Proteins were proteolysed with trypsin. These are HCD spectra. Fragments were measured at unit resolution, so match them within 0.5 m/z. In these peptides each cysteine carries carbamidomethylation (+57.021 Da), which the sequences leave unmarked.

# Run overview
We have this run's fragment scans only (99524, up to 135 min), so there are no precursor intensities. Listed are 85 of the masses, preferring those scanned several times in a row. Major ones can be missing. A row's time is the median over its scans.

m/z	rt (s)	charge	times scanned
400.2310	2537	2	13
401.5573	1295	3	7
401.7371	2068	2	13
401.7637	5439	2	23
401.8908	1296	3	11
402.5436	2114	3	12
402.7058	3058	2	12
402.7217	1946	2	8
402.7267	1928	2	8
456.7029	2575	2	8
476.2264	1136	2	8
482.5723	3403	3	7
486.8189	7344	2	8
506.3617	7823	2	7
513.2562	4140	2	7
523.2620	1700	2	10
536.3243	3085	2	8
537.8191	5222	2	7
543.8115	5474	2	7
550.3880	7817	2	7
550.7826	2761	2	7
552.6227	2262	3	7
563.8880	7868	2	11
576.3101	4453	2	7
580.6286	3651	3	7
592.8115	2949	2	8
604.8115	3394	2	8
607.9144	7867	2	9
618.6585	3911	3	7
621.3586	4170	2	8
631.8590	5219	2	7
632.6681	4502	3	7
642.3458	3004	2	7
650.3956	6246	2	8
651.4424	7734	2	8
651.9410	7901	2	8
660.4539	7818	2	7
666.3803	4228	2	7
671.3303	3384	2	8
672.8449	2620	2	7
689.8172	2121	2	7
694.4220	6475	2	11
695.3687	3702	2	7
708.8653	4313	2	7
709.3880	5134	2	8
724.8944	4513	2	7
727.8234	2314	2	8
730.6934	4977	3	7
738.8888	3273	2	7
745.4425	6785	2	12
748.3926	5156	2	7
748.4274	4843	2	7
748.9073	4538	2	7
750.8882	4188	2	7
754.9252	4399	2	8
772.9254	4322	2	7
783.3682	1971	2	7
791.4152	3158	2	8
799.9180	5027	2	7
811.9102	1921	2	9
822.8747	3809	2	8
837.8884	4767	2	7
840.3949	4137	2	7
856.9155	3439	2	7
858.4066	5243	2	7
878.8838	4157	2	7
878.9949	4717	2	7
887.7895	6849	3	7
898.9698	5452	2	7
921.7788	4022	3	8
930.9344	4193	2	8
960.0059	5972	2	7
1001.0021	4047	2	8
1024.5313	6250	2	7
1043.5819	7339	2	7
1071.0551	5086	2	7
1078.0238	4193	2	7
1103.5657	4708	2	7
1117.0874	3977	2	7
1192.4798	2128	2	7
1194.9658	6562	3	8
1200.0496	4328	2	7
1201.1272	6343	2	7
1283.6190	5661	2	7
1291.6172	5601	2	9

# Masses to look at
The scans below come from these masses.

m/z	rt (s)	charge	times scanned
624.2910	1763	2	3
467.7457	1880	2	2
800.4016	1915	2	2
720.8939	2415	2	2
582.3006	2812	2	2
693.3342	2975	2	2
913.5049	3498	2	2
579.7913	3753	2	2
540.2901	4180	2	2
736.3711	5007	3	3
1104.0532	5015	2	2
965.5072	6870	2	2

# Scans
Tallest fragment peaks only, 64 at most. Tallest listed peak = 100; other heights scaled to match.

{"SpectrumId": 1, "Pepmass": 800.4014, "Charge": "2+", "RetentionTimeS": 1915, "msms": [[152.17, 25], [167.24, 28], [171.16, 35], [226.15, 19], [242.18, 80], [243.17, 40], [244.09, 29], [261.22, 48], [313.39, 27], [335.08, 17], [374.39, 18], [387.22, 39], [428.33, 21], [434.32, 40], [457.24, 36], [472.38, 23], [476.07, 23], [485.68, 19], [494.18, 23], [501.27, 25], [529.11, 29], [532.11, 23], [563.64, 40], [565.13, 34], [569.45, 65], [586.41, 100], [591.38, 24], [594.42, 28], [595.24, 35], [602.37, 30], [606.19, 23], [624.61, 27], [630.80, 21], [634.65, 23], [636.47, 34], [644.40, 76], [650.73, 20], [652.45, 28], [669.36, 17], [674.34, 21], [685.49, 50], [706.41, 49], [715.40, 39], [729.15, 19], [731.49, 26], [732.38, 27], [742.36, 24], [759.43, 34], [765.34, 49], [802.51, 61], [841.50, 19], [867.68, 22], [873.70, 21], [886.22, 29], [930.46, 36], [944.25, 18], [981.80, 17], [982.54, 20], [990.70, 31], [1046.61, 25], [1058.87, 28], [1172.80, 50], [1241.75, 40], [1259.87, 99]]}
Ion assignments:
476.07,y4
644.40,y6 +PA
731.49,y7 +S
802.51,y8 +A
873.70,y9 +A
930.46,y10 +G
501.27,y11^2 +A
1172.80,y14 +GGG
1259.87,y15 +S
715.40,y17^2 +AV
765.34,y18^2 +V
171.16,b2 +AV
242.18,b3 +A
428.33,b5 +VS
652.45,b9-H2O
313.39,a4
841.50,a12
Suggested sequence: AVAVSGGGAGAASPAAEEK - near certain

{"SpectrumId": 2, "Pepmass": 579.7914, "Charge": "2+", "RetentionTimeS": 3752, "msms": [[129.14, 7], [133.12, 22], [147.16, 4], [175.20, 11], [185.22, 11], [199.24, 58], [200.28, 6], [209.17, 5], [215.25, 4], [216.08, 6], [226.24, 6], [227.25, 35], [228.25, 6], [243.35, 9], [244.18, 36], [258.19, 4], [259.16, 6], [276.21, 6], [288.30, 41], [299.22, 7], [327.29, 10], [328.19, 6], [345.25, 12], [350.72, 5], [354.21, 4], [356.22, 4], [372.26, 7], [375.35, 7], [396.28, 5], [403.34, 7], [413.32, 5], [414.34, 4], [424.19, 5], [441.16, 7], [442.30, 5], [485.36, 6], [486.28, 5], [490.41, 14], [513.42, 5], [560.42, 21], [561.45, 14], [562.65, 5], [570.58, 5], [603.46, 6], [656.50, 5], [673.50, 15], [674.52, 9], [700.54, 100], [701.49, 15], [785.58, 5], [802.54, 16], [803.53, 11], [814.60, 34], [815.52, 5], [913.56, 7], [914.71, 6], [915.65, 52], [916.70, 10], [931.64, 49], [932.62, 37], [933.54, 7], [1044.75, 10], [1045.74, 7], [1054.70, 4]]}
Ion assignments:
175.20,y1 +R
288.30,y2 +L
403.34,y3 +D
490.41,y4 +S
603.46,y5 +L
700.54,y6 +P
814.60,y7 +N
915.65,y8 +T
244.18,b2 +DQ
345.25,b3 +T
226.24,b2-H2O
227.25,b2-NH3
327.29,b3-H2O
701.49,y6 13C
815.52,y7 13C
916.70,y8 13C
Suggested sequence: DQTNPLSDLR - near certain

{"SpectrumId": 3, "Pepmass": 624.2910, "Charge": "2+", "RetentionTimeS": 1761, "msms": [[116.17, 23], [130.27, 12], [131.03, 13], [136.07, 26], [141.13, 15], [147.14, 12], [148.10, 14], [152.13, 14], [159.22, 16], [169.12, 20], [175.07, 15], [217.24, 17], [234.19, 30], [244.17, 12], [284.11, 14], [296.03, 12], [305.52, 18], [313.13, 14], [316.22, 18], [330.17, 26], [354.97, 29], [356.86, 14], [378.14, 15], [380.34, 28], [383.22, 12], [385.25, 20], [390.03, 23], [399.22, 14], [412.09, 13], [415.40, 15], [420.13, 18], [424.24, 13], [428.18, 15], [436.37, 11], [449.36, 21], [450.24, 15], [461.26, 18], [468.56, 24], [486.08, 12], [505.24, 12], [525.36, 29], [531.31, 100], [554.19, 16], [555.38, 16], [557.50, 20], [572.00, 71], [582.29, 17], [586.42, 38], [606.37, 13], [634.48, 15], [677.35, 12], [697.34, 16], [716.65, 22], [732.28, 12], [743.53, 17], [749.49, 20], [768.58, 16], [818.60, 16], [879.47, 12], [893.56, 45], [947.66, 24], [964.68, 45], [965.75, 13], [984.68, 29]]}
Ion assignments:
147.14,y1 +K
234.19,y2 +S
634.48,y6
749.49,y7 +D
893.56,y9 +GS
964.68,y10 +A
531.31,y11^2 +P
284.11,b3 +DAP
412.09,b5 +AG
217.24,y2-NH3
169.12,b2-H2O
697.34,b8-H2O
159.22,a2
965.75,y10 13C
Suggested sequence: DAPAGSDTALDSK - near certain

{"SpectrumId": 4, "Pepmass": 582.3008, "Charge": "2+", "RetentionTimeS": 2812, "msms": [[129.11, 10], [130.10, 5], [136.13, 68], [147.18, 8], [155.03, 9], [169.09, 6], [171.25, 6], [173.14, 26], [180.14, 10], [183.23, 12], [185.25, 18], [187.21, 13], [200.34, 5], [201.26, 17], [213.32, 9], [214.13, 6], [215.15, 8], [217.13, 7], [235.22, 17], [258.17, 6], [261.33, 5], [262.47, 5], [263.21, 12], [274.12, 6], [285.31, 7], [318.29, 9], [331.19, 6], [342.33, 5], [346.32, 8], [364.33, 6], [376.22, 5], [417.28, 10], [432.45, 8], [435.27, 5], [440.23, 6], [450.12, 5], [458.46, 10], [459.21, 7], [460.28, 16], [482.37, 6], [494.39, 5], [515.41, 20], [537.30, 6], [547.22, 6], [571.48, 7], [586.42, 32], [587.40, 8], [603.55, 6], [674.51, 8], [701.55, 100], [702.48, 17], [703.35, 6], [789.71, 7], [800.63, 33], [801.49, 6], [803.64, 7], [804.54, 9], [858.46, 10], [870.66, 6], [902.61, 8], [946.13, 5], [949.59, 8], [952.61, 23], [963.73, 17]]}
Ion assignments:
147.18,y1 +K
458.46,y4 +PTL
515.41,y5 +G
586.42,y6 +A
701.55,y7 +D
800.63,y8 +V
963.73,y9 +Y
482.37,y9^2
201.26,b2 +EA
364.33,b3 +Y
803.64,b8
183.23,b2-H2O
346.32,b3-H2O
173.14,a2
136.13,imm. Y
587.40,y6 13C
702.48,y7 13C
801.49,y8 13C
Suggested sequence: EAYVDAGPTLK - near certain

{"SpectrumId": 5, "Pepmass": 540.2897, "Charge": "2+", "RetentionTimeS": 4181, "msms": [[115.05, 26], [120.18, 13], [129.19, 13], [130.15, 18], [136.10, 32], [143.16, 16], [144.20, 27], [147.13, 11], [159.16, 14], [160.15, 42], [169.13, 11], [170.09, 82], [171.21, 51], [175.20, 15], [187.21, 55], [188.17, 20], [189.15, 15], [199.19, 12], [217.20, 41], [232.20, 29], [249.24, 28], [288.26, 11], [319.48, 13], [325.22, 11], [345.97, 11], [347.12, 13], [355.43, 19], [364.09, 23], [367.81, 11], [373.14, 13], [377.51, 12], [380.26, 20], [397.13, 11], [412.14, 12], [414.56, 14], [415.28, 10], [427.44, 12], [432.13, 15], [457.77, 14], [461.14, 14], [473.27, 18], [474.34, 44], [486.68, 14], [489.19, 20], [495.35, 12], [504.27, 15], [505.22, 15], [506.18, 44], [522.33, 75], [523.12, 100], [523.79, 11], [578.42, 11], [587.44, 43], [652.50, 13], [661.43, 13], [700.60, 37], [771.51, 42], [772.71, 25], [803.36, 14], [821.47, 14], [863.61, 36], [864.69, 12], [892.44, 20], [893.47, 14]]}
Ion assignments:
175.20,y1 +R
288.26,y2 +I
474.34,y4 +GE
587.44,y5 +L
700.60,y6 +L
863.61,y7 +Y
217.20,b2 +SE
380.26,b3 +Y
199.19,b2-H2O
578.42,a5
136.10,imm. Y
864.69,y7 13C
Suggested sequence: SEYLLGEIR - near certain

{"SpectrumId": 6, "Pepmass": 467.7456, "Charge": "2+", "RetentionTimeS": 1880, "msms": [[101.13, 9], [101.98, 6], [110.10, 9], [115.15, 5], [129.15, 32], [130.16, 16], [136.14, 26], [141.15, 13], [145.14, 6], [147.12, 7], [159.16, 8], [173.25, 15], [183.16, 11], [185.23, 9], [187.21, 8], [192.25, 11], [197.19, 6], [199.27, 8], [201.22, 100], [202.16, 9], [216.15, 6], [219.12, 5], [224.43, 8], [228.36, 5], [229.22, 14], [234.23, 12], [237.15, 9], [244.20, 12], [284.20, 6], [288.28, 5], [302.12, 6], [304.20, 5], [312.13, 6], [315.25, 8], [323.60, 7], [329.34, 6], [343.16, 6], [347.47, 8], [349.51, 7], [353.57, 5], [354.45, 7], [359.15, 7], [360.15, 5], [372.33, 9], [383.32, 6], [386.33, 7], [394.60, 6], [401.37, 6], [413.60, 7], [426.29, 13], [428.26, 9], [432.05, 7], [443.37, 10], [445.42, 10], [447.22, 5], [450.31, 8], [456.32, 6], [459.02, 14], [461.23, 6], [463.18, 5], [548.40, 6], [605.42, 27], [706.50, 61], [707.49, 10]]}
Ion assignments:
147.12,y1 +K
234.23,y2 +S
347.47,y3 +L
461.23,y4 +N
548.40,y5 +S
605.42,y6 +G
706.50,y7 +T
229.22,b2 +DL
129.15,y1-H2O
216.15,y2-H2O
329.34,y3-H2O
443.37,y4-H2O
312.13,b3-H2O
456.32,b5-H2O
201.22,a2
459.02,prec-H2O^2
707.49,y7 13C
Suggested sequence: DLTGSNLSK - near certain

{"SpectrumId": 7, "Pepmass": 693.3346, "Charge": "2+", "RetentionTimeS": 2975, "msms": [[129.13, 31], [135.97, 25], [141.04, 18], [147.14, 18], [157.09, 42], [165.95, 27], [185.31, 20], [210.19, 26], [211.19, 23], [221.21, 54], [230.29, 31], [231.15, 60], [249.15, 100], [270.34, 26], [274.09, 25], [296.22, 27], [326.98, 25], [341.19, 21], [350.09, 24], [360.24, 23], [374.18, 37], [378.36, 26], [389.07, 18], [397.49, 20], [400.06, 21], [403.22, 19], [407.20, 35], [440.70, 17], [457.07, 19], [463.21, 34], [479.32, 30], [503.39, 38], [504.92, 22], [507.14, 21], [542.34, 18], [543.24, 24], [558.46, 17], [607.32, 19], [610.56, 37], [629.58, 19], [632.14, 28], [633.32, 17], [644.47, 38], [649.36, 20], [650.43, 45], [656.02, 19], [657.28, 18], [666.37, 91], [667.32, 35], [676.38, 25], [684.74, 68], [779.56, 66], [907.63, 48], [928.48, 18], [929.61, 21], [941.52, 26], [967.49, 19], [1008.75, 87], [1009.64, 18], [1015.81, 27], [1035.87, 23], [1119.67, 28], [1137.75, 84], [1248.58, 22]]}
Ion assignments:
147.14,y1 +K
374.18,y3 +NI
503.39,y4 +E
666.37,y5 +Y
779.56,y6 +I
907.63,y7 +Q
1008.75,y8 +T
504.92,y8^2
1137.75,y9 +E
249.15,b2 +M(ox)T
378.36,b3 +E
479.32,b4 +T
607.32,b5 +Q
129.13,y1-H2O
649.36,y5-NH3
1119.67,y9-H2O
231.15,b2-H2O
360.24,b3-H2O
221.21,a2
350.09,a3
684.74,prec-H2O^2
135.97,imm. Y
667.32,y5 13C
1009.64,y8 13C
Suggested sequence: M(ox)TETQIYENIK - near certain

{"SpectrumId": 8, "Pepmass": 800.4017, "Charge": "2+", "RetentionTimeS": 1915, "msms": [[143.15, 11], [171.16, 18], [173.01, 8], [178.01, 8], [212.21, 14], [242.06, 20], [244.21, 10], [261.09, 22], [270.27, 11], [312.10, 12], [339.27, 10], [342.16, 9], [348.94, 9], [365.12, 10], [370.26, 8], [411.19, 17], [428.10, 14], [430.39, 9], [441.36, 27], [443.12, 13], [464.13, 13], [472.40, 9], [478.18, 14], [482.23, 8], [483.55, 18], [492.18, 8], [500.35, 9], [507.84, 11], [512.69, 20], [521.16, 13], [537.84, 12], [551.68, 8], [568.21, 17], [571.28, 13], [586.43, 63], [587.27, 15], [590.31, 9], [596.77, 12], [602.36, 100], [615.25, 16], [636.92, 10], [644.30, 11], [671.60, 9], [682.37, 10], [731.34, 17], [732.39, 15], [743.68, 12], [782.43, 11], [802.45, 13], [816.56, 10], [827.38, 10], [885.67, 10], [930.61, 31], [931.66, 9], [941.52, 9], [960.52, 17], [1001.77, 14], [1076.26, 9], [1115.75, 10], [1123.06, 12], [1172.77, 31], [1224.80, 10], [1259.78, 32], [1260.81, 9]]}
The same precursor as scan 1 and at about the same time. Recurring here: that scan's b3, b5, y6, y7, y8, y10, y14 and y15.
Ion assignments:
644.30,y6
731.34,y7 +S
802.45,y8 +A
930.61,y10 +GA
1115.75,y13 +GGA
1172.77,y14 +G
1259.78,y15 +S
171.16,b2 +AV
242.06,b3 +A
428.10,b5 +VS
143.15,a2
571.28,a8
931.66,y10 13C
1260.81,y15 13C
Suggested sequence: AVAVSGGGAGAASPAAEEK - near certain

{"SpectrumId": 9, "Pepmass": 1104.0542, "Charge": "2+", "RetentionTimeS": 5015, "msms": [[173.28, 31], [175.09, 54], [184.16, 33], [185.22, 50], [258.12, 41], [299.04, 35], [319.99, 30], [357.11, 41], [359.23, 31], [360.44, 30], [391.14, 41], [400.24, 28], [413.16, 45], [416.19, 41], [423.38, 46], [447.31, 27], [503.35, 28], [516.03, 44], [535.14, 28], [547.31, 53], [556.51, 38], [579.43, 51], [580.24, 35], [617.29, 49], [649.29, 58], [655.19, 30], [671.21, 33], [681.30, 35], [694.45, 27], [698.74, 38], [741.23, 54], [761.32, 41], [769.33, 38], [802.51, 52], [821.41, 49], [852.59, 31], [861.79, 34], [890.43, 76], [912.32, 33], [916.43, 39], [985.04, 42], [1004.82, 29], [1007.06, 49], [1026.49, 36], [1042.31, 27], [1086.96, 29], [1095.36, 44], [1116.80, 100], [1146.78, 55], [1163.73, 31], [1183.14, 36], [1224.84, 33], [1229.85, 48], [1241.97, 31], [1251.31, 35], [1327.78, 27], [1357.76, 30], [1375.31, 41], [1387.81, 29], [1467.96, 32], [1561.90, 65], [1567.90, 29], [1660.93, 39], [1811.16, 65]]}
Ion assignments:
423.38,y3 +YLK
802.51,y6 +IHE
1116.80,y9 +ISN
1561.90,y13
1660.93,y14 +V
547.31,b5
1387.81,b13-H2O
1095.36,prec-H2O^2
Suggested sequence: FVATQVSDQDISNIHEYLK - very likely

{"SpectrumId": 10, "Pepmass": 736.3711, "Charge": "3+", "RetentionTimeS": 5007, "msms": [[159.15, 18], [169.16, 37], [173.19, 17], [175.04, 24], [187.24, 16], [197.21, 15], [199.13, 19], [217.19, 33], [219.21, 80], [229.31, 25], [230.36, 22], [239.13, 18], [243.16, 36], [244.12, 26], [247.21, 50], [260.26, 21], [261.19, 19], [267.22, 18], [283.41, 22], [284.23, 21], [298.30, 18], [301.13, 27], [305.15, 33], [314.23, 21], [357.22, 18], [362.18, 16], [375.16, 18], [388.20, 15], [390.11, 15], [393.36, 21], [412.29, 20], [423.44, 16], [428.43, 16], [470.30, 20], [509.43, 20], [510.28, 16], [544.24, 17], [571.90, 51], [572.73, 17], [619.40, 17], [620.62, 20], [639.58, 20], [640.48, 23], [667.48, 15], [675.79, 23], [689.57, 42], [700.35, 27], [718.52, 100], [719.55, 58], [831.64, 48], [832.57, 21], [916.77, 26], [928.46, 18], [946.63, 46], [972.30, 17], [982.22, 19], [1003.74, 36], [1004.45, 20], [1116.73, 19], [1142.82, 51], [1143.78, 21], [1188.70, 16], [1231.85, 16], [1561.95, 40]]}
Same neutral mass as scan 9, at another charge and at about the same time. The peaks in common include scan 9's y3, y9 and y13.
Ion assignments:
260.26,y2 +LK
423.44,y3 +Y
689.57,y5 +HE
916.77,y7 +NI
1003.74,y8 +S
1116.73,y9 +I
1231.85,y10 +D
1561.95,y13 +SDQ
247.21,b2 +FV
972.30,y17-H2O^2
229.31,b2-H2O
219.21,a2
Suggested sequence: FVATQVSDQDISNIHEYLK - near certain

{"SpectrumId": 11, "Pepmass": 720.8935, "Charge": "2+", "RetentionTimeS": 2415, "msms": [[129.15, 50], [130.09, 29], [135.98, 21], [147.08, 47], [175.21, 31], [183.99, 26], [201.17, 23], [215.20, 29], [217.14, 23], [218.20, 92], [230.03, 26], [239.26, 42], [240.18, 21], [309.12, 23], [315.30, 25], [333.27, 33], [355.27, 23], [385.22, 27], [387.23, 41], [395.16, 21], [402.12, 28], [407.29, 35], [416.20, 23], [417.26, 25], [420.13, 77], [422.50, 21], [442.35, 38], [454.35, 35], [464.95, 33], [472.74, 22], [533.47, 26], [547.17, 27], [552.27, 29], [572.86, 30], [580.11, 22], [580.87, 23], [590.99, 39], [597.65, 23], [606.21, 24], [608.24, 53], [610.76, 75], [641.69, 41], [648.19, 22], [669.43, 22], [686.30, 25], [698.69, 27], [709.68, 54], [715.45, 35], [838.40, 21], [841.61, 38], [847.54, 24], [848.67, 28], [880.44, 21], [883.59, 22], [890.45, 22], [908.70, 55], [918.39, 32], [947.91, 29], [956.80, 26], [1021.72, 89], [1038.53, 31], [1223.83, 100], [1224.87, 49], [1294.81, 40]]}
Ion assignments:
147.08,y1 +K
218.20,y2 +A
333.27,y3 +D
420.13,y4 +S
533.47,y5 +L
709.68,b6
908.70,b8 +QA
1021.72,b9 +L
1223.83,b11 +SD
1294.81,b12 +A
648.19,b12^2
129.15,y1-H2O
201.17,y2-NH3
315.30,y3-H2O
422.50,y8-H2O^2
239.26,b2-NH3
1224.87,b11 13C
Suggested sequence: VRQPVEQALSDAK - near certain

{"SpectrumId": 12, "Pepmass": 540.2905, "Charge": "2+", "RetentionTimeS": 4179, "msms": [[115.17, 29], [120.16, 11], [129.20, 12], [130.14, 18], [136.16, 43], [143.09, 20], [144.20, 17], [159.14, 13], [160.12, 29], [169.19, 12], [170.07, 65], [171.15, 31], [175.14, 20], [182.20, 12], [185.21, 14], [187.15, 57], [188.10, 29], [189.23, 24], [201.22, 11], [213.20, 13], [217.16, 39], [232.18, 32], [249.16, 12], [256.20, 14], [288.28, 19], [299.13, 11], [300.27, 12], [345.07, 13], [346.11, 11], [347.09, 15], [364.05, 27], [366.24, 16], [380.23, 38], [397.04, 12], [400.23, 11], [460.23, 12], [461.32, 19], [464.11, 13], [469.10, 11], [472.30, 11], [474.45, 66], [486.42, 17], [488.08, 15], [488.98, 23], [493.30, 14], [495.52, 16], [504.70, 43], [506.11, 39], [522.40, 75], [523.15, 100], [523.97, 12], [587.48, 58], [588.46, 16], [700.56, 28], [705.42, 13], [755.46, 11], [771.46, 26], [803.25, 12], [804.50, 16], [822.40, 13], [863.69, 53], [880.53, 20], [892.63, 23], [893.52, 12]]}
Same precursor as scan 5 and at about the same time. Shared peaks include that scan's b2, b3, y1, y2, y4, y5, y6 and y7.
Ion assignments:
175.14,y1 +R
288.28,y2 +I
474.45,y4 +GE
587.48,y5 +L
700.56,y6 +L
863.69,y7 +Y
217.16,b2 +SE
380.23,b3 +Y
493.30,b4 +L
136.16,imm. Y
Suggested sequence: SEYLLGEIR - near certain

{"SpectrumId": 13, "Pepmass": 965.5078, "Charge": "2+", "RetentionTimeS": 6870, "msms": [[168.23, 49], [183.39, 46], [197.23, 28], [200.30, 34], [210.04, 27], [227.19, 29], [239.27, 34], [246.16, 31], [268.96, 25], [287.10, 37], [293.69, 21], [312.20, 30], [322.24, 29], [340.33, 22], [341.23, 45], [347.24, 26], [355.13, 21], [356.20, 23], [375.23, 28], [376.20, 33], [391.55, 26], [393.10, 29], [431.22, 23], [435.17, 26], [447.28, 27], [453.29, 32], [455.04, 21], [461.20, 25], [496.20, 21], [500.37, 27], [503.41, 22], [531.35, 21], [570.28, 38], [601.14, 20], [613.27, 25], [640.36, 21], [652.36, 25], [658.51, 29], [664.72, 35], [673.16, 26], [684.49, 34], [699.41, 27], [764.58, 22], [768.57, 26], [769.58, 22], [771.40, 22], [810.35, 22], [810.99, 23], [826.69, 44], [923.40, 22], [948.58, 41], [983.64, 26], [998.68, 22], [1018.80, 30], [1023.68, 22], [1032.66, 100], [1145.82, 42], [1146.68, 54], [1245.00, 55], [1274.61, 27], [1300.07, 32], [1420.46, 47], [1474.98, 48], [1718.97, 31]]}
Ion assignments:
246.16,y2 +AR
1032.66,y9
1145.82,y10 +L
1245.00,y11 +V
1474.98,y13 +TE
340.33,b3-NH3
768.57,b7-NH3
658.51,a6
Suggested sequence: WGLVTEVLPDQDALFAR - very likely

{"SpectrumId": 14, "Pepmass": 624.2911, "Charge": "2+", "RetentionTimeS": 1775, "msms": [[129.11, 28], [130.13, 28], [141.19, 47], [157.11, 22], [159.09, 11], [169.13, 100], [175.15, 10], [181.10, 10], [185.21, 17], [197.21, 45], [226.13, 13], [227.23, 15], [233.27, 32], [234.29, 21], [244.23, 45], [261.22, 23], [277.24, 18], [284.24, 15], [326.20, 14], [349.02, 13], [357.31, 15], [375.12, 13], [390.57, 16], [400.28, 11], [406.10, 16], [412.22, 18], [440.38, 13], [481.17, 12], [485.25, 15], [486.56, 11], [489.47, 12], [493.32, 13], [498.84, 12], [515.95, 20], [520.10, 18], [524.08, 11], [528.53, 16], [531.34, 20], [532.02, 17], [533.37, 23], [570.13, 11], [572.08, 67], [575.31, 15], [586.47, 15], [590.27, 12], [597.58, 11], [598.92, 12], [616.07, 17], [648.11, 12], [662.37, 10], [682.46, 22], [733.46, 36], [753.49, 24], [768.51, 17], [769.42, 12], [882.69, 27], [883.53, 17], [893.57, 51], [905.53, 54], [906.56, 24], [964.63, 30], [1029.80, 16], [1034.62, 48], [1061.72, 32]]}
The same precursor as scan 3 and at about the same time. Shared peaks include that scan's b3, b5, y2, y9, y10 and y11^2.
Ion assignments:
234.29,y2 +SK
533.37,y5 +ALD
893.57,y9
964.63,y10 +A
1061.72,y11 +P
531.34,y11^2
284.24,b3 +DAP
412.22,b5 +AG
169.13,b2-H2O
768.51,b9-H2O
Suggested sequence: DAPAGSDTALDSK - near certain

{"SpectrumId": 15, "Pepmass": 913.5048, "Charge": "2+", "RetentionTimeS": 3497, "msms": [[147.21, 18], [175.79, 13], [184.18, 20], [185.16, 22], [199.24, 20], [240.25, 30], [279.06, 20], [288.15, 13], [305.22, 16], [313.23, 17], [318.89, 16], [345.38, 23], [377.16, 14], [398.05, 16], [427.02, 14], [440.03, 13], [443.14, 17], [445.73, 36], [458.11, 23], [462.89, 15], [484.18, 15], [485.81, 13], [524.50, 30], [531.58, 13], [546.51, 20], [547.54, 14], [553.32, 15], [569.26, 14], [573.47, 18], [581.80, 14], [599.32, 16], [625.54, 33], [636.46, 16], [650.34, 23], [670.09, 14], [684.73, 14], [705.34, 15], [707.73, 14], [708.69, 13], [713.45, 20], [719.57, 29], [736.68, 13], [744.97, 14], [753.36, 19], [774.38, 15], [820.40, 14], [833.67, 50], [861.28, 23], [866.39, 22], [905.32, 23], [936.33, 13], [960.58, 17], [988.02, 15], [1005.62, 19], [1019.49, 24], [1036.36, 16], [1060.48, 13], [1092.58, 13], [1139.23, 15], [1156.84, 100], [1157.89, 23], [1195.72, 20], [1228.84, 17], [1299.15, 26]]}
Ion assignments: -
Suggested sequence: unknown

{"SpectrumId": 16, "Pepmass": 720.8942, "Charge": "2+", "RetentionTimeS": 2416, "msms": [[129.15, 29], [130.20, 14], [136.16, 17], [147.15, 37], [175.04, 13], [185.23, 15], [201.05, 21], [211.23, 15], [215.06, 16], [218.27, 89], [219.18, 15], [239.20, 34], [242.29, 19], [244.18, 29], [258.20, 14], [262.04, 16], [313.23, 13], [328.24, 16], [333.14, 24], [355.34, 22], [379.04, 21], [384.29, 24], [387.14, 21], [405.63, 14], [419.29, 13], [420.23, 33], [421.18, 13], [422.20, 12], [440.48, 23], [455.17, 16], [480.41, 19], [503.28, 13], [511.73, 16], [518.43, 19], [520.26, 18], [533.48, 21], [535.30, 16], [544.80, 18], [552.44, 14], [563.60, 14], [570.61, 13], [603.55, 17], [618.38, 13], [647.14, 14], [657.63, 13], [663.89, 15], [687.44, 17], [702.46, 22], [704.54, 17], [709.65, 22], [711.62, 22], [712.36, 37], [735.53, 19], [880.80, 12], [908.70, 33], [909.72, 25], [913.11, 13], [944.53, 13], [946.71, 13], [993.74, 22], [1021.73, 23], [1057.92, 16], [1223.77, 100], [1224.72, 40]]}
Same precursor as scan 11 and at about the same time. The peaks in common include scan 11's b8, b9, b11, y1, y2, y3, y4 and y5.
Ion assignments:
147.15,y1 +K
218.27,y2 +A
333.14,y3 +D
420.23,y4 +S
533.48,y5 +L
384.29,b3 +VRQ
709.65,b6 +PVE
908.70,b8 +QA
1021.73,b9 +L
1223.77,b11 +SD
129.15,y1-H2O
239.20,b2-NH3
552.44,a5
712.36,prec-H2O^2
421.18,y4 13C
1224.72,b11 13C
Suggested sequence: VRQPVEQALSDAK - near certain

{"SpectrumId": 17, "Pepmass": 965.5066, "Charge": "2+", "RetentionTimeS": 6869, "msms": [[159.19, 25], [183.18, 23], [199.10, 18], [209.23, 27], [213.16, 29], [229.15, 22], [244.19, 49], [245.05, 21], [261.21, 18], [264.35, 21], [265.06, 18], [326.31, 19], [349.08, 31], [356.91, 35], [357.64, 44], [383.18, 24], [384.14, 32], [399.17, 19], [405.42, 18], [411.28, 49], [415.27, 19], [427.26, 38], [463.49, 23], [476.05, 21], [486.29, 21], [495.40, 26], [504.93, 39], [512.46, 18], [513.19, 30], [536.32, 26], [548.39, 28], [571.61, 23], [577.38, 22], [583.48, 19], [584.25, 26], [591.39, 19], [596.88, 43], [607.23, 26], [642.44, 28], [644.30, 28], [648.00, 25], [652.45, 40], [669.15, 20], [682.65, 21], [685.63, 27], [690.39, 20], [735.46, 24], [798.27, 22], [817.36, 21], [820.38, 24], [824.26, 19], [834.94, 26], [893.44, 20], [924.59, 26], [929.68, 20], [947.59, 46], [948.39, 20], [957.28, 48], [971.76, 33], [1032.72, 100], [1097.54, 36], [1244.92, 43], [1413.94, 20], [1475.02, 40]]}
Same precursor as scan 13 and at about the same time. Recurring here: that scan's y9, y11 and y13.
Ion assignments:
577.38,y5
1032.72,y9
1244.92,y11 +VL
1475.02,y13 +TE
244.19,b2 +WG
357.64,b3 +L
Suggested sequence: WGLVTEVLPDQDALFAR - very likely

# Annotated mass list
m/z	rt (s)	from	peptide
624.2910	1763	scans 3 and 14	DAPAGSDTALDSK
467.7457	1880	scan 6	DLTGSNLSK
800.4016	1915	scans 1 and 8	AVAVSGGGAGAASPAAEEK
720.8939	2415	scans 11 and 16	VRQPVEQALSDAK
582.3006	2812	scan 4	EAYVDAGPTLK
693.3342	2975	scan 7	M(ox)TETQIYENIK
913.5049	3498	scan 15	unknown
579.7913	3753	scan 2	DQTNPLSDLR
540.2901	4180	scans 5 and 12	SEYLLGEIR
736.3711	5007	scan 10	FVATQVSDQDISNIHEYLK
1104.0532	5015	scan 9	FVATQVSDQDISNIHEYLK
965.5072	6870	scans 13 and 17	WGLVTEVLPDQDALFAR